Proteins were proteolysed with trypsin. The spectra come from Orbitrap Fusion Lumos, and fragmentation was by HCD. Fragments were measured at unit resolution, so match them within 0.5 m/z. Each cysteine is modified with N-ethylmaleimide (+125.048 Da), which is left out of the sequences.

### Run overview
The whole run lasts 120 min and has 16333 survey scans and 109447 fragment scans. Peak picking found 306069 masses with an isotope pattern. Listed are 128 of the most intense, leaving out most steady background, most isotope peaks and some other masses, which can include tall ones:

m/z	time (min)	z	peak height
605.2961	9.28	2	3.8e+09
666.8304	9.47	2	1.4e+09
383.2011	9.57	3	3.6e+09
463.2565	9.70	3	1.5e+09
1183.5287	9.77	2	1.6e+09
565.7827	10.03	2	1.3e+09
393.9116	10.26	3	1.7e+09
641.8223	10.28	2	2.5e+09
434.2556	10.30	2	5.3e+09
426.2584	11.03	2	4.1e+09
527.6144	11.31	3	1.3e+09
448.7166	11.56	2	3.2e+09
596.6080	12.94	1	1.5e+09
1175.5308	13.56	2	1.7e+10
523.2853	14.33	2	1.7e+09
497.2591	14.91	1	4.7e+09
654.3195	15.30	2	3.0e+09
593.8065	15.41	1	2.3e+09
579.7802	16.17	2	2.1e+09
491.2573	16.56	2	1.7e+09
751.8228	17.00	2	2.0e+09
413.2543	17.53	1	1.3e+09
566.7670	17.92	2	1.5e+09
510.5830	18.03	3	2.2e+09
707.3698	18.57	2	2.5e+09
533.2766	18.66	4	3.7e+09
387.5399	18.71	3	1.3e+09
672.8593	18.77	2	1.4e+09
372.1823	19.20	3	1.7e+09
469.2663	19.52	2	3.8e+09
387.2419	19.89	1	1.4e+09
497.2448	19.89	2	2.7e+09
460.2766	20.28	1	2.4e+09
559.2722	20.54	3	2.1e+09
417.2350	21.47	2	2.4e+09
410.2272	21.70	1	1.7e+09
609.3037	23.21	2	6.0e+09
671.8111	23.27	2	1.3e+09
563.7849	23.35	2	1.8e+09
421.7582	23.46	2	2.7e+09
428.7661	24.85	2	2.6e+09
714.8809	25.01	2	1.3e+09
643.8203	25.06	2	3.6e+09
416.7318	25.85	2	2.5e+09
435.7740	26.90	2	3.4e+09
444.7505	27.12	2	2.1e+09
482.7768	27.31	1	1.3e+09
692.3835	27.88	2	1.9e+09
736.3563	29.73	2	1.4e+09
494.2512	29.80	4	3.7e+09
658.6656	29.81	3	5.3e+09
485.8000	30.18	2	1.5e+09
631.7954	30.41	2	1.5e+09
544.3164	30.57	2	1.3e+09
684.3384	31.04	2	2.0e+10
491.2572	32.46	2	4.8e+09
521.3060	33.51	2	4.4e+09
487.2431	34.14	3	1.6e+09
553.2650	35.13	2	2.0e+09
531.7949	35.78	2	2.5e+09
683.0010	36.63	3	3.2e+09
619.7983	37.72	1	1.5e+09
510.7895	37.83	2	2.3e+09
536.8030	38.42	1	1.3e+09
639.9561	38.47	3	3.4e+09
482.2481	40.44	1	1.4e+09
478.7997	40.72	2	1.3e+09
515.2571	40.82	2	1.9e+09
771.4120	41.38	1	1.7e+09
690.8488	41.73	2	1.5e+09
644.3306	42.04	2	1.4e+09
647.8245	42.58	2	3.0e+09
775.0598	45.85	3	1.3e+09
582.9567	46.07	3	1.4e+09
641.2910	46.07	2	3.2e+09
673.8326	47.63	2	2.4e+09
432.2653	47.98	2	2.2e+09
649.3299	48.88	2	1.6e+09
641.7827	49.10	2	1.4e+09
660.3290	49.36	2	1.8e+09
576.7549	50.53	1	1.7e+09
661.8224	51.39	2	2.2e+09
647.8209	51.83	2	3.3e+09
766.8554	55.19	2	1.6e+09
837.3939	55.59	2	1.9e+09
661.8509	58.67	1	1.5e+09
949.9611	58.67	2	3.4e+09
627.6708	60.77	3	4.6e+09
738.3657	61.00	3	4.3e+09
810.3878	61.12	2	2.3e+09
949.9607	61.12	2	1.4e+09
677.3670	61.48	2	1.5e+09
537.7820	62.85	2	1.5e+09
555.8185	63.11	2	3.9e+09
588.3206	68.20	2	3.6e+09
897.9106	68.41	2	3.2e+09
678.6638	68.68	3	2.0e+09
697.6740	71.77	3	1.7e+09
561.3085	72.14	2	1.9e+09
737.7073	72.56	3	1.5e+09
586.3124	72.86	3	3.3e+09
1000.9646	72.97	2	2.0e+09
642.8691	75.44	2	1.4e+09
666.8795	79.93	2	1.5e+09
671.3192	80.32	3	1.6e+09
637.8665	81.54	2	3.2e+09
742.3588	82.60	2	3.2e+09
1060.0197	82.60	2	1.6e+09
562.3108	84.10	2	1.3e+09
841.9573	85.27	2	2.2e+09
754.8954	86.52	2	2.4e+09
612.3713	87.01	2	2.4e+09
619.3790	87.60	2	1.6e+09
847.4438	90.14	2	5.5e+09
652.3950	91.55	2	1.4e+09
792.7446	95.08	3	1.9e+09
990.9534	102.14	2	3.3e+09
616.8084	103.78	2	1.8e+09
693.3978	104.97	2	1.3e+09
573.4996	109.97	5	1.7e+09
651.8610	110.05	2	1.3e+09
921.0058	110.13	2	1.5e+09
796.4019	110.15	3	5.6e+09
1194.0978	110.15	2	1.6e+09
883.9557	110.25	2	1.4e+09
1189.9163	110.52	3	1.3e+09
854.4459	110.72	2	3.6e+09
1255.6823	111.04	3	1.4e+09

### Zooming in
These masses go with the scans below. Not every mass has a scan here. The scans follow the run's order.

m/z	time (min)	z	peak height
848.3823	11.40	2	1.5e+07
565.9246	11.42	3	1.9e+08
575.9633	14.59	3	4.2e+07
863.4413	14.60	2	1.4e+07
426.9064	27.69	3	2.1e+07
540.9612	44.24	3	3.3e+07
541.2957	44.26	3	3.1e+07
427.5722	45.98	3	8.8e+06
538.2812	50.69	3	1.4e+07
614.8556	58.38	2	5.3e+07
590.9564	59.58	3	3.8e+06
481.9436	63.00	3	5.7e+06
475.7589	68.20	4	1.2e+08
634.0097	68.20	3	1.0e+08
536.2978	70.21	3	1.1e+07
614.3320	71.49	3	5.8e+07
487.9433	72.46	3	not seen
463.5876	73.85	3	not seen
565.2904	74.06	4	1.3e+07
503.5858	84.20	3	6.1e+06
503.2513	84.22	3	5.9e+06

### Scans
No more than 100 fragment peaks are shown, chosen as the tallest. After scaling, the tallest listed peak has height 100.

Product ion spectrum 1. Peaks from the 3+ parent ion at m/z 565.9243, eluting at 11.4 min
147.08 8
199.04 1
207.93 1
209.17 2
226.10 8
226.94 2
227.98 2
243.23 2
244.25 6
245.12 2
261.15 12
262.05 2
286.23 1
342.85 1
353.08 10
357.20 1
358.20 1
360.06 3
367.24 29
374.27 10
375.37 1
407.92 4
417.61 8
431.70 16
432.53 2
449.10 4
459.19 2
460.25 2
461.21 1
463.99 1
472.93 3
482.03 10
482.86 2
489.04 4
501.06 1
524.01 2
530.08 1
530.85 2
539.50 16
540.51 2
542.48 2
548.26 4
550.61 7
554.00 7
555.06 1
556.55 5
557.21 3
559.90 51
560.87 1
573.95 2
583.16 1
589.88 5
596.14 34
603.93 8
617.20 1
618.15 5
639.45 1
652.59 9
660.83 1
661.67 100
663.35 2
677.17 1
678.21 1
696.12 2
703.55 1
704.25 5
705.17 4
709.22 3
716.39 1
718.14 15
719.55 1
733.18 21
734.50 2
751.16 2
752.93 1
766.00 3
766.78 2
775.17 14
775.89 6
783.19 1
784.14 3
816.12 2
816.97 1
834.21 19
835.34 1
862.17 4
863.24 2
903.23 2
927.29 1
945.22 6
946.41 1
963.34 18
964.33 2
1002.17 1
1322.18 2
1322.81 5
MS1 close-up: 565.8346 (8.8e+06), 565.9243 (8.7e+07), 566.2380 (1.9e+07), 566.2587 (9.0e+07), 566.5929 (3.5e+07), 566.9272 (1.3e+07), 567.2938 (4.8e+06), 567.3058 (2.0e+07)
Candidate sequences: {"REYFHETDEDINK": "near certain, 99%"}
Annotated peaks: [(147.08, "y1"), (261.15, "y2"), (367.24, "y6++ or b5++"), (374.27, "y3"), (375.37, "y3 iso1"), (417.61, "y7++"), (431.70, "b6++"), (449.10, "b3"), (482.03, "y8++ or b7++"), (489.04, "y4"), (539.50, "b8++"), (550.61, "y9++"), (559.90, "precursor-H2O+++"), (596.14, "b4"), (618.15, "y5"), (652.59, "b10-H2O++"), (661.67, "b10++"), (709.22, "b11-H2O++"), (718.14, "b11++"), (733.18, "y6 or b5"), (775.17, "b12++"), (834.21, "y7"), (835.34, "y7 iso1"), (862.17, "b6"), (863.24, "b6 iso1"), (963.34, "y8 or b7")]

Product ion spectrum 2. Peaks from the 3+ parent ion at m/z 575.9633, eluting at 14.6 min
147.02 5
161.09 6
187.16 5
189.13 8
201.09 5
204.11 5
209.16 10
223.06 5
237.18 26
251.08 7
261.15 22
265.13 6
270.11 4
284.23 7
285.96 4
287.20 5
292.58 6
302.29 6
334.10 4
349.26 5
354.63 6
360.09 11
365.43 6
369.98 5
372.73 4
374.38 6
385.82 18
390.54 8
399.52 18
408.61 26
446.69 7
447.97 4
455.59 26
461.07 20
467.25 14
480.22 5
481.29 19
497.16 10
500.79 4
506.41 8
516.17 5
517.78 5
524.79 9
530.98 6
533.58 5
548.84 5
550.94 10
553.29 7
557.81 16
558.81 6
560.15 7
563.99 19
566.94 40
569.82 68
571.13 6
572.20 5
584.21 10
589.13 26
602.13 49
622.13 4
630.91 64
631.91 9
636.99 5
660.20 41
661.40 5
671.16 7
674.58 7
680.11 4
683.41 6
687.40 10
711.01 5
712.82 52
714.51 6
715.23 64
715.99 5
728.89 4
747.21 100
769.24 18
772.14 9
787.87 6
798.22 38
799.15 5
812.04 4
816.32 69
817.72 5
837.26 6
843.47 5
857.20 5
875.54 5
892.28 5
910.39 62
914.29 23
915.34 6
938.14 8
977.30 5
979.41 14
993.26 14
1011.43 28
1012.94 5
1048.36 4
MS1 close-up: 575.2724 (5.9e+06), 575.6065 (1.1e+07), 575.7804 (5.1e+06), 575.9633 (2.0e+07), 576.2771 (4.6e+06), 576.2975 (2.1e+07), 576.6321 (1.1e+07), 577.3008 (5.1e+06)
Candidate sequences: {"RQSETLTYSAQTVGGK": "near certain, 99%"}
Annotated peaks: [(147.02, "y1"), (204.11, "y2"), (261.15, "y3"), (360.09, "y4"), (408.61, "b7++"), (455.59, "y9++"), (461.07, "y5"), (481.29, "b8-H2O++"), (497.16, "y10-H2O++"), (524.79, "b9-H2O++"), (584.21, "b5-H2O"), (589.13, "y6"), (602.13, "b5"), (660.20, "y7"), (715.23, "b6"), (747.21, "y8"), (798.22, "b7-H2O"), (799.15, "b7-H2O iso1"), (816.32, "b7"), (910.39, "y9"), (979.41, "b8"), (1011.43, "y10")]

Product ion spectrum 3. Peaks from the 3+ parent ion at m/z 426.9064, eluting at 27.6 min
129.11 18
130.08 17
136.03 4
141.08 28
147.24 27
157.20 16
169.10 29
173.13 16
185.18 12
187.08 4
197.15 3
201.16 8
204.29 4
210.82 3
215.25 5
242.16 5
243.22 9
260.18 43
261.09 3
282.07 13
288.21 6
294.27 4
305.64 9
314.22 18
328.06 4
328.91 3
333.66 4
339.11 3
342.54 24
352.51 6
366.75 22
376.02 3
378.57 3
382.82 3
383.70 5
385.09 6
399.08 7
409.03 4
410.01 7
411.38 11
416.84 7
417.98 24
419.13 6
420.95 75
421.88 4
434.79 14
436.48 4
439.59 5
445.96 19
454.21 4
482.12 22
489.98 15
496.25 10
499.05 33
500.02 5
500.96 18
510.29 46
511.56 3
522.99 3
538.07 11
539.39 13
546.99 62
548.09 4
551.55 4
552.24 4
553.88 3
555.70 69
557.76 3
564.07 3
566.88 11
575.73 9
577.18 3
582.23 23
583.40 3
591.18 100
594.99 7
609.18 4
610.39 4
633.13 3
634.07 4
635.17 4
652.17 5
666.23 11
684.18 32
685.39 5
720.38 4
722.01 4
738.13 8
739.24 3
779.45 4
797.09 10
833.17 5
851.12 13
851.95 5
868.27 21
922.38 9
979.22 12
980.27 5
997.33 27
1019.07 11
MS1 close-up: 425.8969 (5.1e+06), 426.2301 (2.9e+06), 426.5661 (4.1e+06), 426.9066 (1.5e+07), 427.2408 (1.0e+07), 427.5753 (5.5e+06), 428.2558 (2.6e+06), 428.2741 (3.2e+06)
Candidate sequences: {"PAIEALHTGELK": "near certain, 99%"}
Annotated peaks: [(169.10, "b2"), (260.18, "y2"), (282.07, "b3"), (342.54, "y6++"), (366.75, "b7++"), (399.08, "y7++"), (420.95, "precursor-H2O+++"), (434.79, "y8++"), (445.96, "y4 or b9++"), (482.12, "b5"), (499.05, "y9++"), (510.29, "b10++"), (546.99, "y5"), (548.09, "y5 iso1"), (555.70, "y10++"), (566.88, "b11++"), (591.18, "y11++"), (684.18, "y6"), (797.09, "y7"), (833.17, "b8"), (868.27, "y8"), (997.33, "y9")]

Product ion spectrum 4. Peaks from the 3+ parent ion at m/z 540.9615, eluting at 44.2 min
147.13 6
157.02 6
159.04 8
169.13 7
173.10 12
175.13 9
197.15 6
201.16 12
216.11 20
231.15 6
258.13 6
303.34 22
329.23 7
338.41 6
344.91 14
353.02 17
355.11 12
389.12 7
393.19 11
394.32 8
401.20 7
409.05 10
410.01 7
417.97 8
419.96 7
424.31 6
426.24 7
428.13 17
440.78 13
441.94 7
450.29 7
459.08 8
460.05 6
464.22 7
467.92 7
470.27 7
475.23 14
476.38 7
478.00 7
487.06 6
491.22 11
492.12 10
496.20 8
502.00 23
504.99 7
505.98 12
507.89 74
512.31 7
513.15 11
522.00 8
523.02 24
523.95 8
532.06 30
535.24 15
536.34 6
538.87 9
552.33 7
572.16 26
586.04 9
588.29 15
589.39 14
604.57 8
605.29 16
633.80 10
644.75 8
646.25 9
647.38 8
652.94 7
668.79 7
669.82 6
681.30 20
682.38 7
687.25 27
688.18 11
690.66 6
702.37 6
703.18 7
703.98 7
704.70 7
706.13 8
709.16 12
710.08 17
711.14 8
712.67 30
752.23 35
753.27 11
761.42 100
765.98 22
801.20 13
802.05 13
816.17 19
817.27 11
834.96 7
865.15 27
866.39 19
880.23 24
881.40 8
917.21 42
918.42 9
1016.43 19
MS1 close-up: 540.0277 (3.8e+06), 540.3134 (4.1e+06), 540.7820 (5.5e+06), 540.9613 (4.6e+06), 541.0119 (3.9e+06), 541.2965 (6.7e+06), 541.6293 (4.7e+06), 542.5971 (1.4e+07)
Candidate sequences: {"VPSAHIVTEDGNLIR": "near certain, 99%"}
Annotated peaks: [(157.02, "y1-H2O"), (175.13, "y1"), (197.15, "b2"), (201.16, "y3++"), (355.11, "b4"), (401.20, "y3"), (409.05, "y7++"), (507.89, "y14+++"), (572.16, "y5"), (605.29, "b6"), (633.80, "y11++"), (687.25, "y6"), (688.18, "y6 iso1"), (712.67, "y13++"), (752.23, "y14-H2O++"), (761.42, "y14++"), (816.17, "y7"), (817.27, "y7 iso1"), (917.21, "y8"), (1016.43, "y9")]

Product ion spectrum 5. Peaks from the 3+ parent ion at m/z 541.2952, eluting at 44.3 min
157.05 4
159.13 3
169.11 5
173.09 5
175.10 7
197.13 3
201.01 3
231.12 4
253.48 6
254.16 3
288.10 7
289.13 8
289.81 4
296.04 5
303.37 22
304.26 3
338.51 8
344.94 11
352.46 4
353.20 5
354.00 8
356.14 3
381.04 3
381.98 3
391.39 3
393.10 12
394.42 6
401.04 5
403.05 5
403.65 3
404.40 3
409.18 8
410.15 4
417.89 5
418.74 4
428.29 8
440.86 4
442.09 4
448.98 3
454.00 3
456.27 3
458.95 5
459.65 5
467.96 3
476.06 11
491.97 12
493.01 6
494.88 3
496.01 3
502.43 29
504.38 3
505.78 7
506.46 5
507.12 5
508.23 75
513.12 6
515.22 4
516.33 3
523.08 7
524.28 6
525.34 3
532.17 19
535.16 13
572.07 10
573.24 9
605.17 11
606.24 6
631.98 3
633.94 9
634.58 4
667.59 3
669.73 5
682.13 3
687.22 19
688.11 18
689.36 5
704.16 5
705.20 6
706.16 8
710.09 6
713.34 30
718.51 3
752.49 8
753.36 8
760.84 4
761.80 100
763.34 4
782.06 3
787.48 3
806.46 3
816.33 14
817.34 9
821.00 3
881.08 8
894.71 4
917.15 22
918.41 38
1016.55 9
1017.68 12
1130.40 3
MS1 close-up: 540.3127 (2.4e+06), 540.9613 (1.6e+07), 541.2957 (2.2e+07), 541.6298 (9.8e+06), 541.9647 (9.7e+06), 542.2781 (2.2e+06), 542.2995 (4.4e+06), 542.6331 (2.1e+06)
Candidate sequences: {"VPSAHIVTEDGNLIR isolated at M+1": "likely, 80%", "VPSAHIVTEDGN[+0.9840]LIR": "long shot, 20%"}
The 1 Da shift has two readings: isotope or deamidation.
Annotated peaks (first sequence): [(175.10, "y1"), (197.13, "b2"), (288.10, "y2"), (303.37, "b6++"), (401.04, "y3"), (409.18, "y7++"), (491.97, "b5"), (515.22, "y4"), (535.16, "precursor-H2O+++"), (572.07, "y5"), (605.17, "b6"), (633.94, "y11++"), (687.22, "y6"), (713.34, "y13++"), (761.80, "y14++"), (816.33, "y7"), (817.34, "y7 iso1"), (917.15, "y8"), (1016.55, "y9")]

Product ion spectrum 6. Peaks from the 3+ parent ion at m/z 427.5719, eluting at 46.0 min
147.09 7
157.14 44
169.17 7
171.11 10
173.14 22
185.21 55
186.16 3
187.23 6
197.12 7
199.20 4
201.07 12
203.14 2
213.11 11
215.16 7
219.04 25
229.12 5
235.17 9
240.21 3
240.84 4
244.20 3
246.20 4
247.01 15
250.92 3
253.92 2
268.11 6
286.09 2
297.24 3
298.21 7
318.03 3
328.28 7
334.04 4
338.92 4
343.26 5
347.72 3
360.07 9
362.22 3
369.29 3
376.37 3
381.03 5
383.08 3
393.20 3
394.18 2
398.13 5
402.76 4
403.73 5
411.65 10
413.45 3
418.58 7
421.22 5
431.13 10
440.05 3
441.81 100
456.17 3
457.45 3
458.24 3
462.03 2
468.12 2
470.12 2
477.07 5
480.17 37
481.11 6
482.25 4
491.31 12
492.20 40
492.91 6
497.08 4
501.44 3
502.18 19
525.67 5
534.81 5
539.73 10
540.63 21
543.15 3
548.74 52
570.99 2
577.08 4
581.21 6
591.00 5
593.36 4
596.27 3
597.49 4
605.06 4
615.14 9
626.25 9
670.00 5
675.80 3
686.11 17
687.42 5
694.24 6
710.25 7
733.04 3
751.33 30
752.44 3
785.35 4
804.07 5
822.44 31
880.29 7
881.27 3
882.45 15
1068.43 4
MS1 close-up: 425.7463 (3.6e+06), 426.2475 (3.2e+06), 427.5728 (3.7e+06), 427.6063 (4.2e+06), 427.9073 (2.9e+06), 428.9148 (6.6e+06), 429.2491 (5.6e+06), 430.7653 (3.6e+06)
Candidate sequences: {"VIDMAGTLPHVK": "near certain, 99%"}
Annotated peaks: [(147.09, "y1"), (185.21, "a2"), (213.11, "b2"), (246.20, "y2"), (383.08, "y3"), (411.65, "y8++"), (431.13, "a4"), (480.17, "y4"), (481.11, "y4 iso1"), (502.18, "a5"), (593.36, "y5"), (751.33, "y7"), (752.44, "y7 iso1"), (822.44, "y8"), (1068.43, "y10")]

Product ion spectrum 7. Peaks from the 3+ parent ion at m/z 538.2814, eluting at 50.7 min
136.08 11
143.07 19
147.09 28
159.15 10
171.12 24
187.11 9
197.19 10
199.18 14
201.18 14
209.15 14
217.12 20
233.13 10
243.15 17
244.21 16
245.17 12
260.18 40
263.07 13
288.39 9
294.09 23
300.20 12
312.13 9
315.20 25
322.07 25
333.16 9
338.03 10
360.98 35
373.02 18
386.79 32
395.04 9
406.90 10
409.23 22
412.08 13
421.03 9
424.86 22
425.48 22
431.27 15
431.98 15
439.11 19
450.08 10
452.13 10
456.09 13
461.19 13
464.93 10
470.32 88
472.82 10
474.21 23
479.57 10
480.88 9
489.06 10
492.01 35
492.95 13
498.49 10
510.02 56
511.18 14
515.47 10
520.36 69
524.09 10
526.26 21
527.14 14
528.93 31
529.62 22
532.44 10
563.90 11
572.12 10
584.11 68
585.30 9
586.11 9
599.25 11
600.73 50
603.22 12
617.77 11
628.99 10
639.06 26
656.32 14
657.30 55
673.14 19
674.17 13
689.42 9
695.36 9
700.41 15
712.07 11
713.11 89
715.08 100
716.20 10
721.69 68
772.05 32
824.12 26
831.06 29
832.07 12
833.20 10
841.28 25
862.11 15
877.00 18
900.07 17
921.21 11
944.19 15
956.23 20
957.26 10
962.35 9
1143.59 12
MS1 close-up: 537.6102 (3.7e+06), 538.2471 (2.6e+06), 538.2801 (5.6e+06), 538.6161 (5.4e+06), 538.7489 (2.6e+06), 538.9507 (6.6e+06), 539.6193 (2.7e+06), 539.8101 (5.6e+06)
Candidate sequences: {"AHLSTFDQENPLLK": "near certain, 99%"}
Annotated peaks: [(147.09, "y1"), (260.18, "y2"), (294.09, "a3"), (322.07, "b3"), (373.02, "y3"), (386.79, "b7++"), (421.03, "y7++"), (470.32, "y4"), (510.02, "b5"), (511.18, "b5 iso1"), (532.44, "precursor-H2O+++"), (572.12, "b10++"), (584.11, "y5"), (585.30, "y5 iso1"), (657.30, "b6"), (713.11, "y6"), (841.28, "y7"), (956.23, "y8"), (957.26, "y8 iso1")]

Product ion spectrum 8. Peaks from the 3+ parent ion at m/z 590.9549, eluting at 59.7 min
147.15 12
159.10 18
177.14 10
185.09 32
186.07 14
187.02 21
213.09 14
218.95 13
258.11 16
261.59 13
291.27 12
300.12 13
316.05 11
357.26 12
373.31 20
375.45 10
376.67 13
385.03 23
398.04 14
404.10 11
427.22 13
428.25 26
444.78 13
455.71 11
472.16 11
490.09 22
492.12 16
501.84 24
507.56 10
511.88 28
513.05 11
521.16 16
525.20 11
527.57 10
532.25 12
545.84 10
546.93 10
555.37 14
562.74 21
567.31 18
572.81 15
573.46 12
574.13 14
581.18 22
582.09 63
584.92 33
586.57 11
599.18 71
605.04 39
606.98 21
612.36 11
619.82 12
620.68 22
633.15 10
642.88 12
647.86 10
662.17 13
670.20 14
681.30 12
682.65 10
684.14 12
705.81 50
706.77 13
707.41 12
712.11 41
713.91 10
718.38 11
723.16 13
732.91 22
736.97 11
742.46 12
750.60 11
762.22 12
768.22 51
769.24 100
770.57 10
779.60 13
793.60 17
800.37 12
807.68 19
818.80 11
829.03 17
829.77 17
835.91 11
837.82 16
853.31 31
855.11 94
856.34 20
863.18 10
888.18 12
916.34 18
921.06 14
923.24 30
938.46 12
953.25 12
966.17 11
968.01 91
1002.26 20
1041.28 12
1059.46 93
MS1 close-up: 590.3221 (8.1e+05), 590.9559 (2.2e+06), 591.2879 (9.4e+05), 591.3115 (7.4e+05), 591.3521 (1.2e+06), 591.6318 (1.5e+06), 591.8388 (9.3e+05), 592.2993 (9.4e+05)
Candidate sequences: {"RQINSLGFSYDWER": "near certain, 99%"}
Annotated peaks: [(159.10, "imm(W)"), (300.12, "b5++"), (398.04, "b3"), (490.09, "y3"), (581.18, "b5-H2O"), (582.09, "b5-NH3"), (584.92, "precursor-H2O+++"), (586.57, "y9++"), (599.18, "b5"), (605.04, "y4"), (712.11, "b6"), (768.22, "y5"), (769.24, "b7"), (807.68, "y13++"), (855.11, "y6"), (916.34, "b8"), (1002.26, "y7"), (1059.46, "y8")]

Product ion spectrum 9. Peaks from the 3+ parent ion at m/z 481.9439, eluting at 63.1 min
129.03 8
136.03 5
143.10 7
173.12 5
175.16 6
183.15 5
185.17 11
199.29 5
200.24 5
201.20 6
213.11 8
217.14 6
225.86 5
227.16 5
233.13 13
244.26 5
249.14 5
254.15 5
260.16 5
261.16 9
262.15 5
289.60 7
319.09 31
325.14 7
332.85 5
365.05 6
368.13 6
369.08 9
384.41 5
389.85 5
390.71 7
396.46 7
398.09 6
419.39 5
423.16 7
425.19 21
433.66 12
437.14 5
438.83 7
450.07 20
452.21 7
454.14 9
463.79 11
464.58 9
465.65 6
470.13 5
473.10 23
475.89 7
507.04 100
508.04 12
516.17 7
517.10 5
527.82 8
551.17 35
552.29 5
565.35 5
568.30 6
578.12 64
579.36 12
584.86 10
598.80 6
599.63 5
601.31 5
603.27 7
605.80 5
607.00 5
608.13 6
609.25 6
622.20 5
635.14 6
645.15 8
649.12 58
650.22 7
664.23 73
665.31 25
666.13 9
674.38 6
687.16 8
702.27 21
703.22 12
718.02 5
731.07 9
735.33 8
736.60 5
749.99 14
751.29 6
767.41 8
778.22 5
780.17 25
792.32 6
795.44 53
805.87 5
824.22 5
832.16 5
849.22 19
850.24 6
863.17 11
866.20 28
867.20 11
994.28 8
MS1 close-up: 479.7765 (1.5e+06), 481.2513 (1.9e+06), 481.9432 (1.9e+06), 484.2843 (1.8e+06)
Candidate sequences: {"KPILVIMAAGMGSR": "near certain, 99%"}
Annotated peaks: [(319.09, "y3"), (325.14, "y7++"), (398.09, "b7++"), (433.66, "b8++"), (450.07, "y4"), (452.21, "b4"), (507.04, "y5"), (508.04, "y5 iso1"), (551.17, "b5"), (552.29, "b5 iso1"), (578.12, "y6"), (635.14, "b13++"), (649.12, "y7"), (650.22, "y7 iso1"), (664.23, "b6"), (665.31, "b6 iso1"), (780.17, "y8"), (795.44, "b7")]

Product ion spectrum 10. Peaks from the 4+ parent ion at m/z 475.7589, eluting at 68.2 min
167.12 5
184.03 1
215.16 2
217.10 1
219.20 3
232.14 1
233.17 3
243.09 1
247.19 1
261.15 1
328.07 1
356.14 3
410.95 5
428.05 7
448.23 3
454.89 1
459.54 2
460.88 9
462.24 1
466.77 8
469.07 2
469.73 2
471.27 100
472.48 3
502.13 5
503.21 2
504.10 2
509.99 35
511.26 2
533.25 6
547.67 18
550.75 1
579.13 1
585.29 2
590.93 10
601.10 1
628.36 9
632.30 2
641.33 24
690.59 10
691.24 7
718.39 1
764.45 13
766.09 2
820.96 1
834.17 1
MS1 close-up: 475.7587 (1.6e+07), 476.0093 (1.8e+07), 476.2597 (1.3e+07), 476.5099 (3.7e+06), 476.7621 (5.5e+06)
Candidate sequences: {"QMIFVTDKGRYLPFGK": "near certain, 99%"}
Annotated peaks: [(428.05, "y11+++"), (448.23, "y4"), (460.88, "y8-NH3++ or y12+++"), (471.27, "precursor-H2O++++"), (509.99, "y13+++"), (533.25, "y9++"), (547.67, "y14+++"), (590.93, "y10++"), (641.33, "y11++"), (690.59, "y12++"), (764.45, "y13++")]

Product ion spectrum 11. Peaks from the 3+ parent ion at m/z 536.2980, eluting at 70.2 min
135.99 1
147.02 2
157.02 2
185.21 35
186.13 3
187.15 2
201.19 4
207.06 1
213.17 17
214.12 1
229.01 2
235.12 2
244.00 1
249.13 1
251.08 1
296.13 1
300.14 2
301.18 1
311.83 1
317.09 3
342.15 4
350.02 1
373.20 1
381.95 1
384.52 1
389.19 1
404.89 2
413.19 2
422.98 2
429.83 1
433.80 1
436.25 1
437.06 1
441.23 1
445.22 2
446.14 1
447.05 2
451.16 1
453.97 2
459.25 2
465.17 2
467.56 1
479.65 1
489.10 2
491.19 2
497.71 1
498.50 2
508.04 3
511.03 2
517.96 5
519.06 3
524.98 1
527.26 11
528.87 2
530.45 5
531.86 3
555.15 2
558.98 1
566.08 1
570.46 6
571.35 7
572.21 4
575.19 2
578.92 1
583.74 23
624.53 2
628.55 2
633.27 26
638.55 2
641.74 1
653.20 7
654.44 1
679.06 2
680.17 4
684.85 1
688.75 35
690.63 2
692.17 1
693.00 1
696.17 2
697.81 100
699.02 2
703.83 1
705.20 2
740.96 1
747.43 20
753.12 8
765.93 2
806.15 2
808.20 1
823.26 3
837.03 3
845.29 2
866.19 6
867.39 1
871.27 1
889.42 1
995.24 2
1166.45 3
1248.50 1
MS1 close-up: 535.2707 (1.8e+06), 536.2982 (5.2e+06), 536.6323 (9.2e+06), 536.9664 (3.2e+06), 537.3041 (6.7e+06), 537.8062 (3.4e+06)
Candidate sequences: {"LVEVGNEIGHELGIK": "near certain, 99%"}
Annotated peaks: [(185.21, "a2"), (213.17, "b2"), (300.14, "y3-NH3"), (317.09, "y3"), (342.15, "b3"), (530.45, "precursor-H2O+++"), (583.74, "y11++"), (633.27, "y12++"), (688.75, "y13-H2O++"), (697.81, "y13++"), (747.43, "y14++"), (753.12, "y7"), (866.19, "y8"), (1166.45, "y11")]

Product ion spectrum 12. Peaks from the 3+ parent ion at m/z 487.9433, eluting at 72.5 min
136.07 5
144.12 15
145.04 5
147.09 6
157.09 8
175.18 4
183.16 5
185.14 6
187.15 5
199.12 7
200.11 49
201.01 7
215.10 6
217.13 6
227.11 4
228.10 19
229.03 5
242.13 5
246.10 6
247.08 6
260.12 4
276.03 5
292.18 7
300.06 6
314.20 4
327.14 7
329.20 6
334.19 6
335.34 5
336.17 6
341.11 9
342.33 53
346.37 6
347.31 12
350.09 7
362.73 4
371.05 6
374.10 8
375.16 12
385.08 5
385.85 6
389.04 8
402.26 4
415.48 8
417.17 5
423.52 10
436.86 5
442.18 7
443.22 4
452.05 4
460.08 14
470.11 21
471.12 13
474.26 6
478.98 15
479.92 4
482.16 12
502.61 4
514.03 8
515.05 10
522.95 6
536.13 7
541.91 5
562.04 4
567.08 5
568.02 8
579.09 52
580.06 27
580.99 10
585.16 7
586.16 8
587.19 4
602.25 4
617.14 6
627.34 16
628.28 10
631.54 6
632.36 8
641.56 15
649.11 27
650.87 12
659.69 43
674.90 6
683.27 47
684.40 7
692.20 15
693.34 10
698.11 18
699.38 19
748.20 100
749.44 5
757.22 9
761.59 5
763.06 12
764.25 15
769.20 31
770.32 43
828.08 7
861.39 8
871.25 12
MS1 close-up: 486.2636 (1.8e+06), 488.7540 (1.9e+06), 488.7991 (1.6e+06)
Candidate sequences: {"IRDELAALGFEVK isolated at M+1": "near certain, 99%"}
Annotated peaks: [(246.10, "y2"), (375.16, "y3"), (470.11, "b9++"), (514.03, "b4"), (579.09, "y5"), (627.34, "b5"), (692.20, "y6"), (698.11, "b6"), (763.06, "y7"), (769.20, "b7")]

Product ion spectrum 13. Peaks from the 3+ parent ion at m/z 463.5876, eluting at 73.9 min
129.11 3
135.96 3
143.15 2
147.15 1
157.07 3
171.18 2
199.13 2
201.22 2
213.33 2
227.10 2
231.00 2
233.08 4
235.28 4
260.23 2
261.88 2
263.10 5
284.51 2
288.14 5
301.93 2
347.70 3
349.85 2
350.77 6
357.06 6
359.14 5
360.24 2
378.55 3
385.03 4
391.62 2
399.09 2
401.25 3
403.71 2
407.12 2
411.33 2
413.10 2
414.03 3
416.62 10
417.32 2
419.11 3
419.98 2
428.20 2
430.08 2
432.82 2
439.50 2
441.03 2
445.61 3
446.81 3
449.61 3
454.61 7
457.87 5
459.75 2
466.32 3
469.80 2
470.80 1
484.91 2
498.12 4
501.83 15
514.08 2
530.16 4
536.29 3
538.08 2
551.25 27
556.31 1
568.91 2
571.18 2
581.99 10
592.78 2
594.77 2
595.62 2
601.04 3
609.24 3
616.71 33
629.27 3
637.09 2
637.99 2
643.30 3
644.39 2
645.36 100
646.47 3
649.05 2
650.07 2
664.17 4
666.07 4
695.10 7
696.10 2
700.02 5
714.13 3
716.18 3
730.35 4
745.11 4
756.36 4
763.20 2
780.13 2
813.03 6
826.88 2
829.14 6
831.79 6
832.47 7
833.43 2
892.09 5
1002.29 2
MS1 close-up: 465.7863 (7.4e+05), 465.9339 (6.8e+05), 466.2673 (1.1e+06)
Candidate sequences: {"VGMVAVHLYRPF": "near certain, 99%"}
Annotated peaks: [(135.96, "imm(Y)"), (157.07, "b2"), (263.10, "y2"), (288.14, "b3"), (416.62, "y6++"), (419.11, "y3"), (501.83, "y8++"), (551.25, "y9++"), (581.99, "y4"), (616.71, "y10++"), (645.36, "y11++"), (695.10, "y5"), (696.10, "y5 iso1"), (1002.29, "y8")]

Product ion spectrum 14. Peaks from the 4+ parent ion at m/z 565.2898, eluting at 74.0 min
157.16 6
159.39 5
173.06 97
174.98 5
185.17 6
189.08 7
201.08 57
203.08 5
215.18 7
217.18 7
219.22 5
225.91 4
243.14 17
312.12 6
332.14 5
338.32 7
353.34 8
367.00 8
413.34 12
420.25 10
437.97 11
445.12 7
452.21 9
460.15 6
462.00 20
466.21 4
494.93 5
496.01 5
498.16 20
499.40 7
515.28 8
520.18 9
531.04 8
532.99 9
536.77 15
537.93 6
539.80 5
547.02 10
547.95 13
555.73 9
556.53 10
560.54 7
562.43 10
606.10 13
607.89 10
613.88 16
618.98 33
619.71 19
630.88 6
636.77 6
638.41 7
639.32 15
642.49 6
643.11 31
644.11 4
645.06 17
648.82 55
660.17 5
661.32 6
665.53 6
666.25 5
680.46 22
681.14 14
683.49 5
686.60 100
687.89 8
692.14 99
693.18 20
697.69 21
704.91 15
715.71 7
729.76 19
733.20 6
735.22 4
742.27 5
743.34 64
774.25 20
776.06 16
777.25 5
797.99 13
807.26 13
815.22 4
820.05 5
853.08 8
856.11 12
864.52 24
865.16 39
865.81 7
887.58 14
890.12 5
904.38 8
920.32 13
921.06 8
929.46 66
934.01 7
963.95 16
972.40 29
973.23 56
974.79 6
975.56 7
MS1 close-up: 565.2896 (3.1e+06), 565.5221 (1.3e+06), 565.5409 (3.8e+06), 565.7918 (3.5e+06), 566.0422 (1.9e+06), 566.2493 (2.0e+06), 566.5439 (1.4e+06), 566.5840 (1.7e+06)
Candidate sequences: {"TVISEDQTFLEGIHEIRDR": "very likely, 95%"}
Annotated peaks: [(173.06, "a2"), (174.98, "y1"), (201.08, "b2"), (413.34, "y6++ or y10+++"), (619.71, "y10++"), (743.34, "y12++"), (865.16, "y14++"), (929.46, "y15++"), (973.23, "y16++")]

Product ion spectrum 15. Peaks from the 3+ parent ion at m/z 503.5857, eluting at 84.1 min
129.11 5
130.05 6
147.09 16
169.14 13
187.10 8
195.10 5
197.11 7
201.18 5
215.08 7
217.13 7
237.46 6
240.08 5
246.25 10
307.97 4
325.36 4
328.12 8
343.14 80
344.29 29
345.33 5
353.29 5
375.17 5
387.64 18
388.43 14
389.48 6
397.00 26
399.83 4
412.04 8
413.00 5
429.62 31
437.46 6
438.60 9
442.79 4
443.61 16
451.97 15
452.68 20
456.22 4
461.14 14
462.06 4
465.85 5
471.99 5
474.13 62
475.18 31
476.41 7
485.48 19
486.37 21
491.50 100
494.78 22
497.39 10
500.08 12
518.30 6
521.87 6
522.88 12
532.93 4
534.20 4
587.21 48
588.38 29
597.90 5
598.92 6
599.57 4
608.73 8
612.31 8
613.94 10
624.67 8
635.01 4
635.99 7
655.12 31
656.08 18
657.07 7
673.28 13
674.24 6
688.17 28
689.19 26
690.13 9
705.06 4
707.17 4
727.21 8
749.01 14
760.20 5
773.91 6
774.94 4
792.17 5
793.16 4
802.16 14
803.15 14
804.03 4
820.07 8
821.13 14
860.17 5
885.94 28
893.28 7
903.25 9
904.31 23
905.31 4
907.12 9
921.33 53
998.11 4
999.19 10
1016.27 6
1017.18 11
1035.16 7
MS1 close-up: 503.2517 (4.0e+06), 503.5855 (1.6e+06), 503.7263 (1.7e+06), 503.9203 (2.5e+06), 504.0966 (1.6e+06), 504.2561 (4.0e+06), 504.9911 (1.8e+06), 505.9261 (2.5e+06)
Candidate sequences: {"EYHWGFTLMPVK isolated at M+1": "near certain, 99%"}
Annotated peaks: [(147.09, "y1"), (343.14, "y3"), (412.04, "b3-H2O"), (461.14, "b7++"), (474.13, "y4"), (497.39, "precursor-H2O+++"), (587.21, "y5"), (655.12, "b5-H2O"), (673.28, "b5"), (674.24, "b5 iso1"), (688.17, "y6"), (903.25, "b7-H2O"), (921.33, "b7")]

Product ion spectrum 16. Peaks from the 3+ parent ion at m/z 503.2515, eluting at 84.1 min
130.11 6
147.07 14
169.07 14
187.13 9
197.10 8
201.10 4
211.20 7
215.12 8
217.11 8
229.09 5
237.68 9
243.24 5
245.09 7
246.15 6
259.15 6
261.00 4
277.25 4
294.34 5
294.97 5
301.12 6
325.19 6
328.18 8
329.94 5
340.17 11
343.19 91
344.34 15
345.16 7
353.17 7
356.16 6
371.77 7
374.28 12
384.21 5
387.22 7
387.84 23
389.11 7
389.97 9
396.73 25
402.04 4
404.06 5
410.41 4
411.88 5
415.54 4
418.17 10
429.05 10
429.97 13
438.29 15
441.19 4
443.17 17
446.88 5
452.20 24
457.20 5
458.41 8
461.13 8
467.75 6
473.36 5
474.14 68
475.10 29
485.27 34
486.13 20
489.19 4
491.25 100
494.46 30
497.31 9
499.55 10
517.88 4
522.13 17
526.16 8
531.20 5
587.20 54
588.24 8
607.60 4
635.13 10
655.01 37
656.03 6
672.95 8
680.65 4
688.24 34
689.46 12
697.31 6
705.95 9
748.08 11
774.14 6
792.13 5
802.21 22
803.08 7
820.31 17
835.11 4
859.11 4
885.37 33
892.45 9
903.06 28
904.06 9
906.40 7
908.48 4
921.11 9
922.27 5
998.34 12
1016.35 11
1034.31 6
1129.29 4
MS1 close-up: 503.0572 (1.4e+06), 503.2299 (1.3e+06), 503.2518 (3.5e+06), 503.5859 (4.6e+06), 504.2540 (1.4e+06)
Candidate sequences: {"EYHWGFTLMPVK": "near certain, 99%"}
Annotated peaks: [(147.07, "y1"), (237.68, "y4++"), (343.19, "y3"), (418.17, "y7++"), (429.97, "b3"), (446.88, "y8++"), (452.20, "b7-H2O++"), (461.13, "b7++"), (474.14, "y4"), (475.10, "y4 iso1"), (497.31, "precursor-H2O+++"), (587.20, "y5"), (588.24, "y5 iso1"), (655.01, "b5-H2O"), (656.03, "b5-H2O iso1"), (688.24, "y6"), (802.21, "b6-H2O"), (803.08, "b6-H2O iso1"), (820.31, "b6"), (892.45, "y8"), (921.11, "b7"), (922.27, "b7 iso1"), (1016.35, "b8-H2O"), (1034.31, "b8")]

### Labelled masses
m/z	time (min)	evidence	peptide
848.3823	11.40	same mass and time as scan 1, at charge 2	REYFHETDEDINK
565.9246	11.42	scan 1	REYFHETDEDINK
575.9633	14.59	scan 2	RQSETLTYSAQTVGGK
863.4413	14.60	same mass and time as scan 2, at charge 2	RQSETLTYSAQTVGGK
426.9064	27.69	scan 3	PAIEALHTGELK
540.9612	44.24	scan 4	VPSAHIVTEDGNLIR
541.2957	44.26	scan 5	VPSAHIVTEDGNLIR isolated at M+1 (uncertain)
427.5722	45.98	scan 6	VIDMAGTLPHVK
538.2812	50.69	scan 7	AHLSTFDQENPLLK
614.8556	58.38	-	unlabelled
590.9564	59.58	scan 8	RQINSLGFSYDWER
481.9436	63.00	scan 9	KPILVIMAAGMGSR
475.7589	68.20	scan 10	QMIFVTDKGRYLPFGK
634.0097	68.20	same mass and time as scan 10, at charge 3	QMIFVTDKGRYLPFGK
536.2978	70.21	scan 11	LVEVGNEIGHELGIK
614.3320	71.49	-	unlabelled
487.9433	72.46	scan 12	IRDELAALGFEVK isolated at M+1
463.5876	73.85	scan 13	VGMVAVHLYRPF
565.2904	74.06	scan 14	TVISEDQTFLEGIHEIRDR
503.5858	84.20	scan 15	EYHWGFTLMPVK isolated at M+1
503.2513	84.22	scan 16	EYHWGFTLMPVK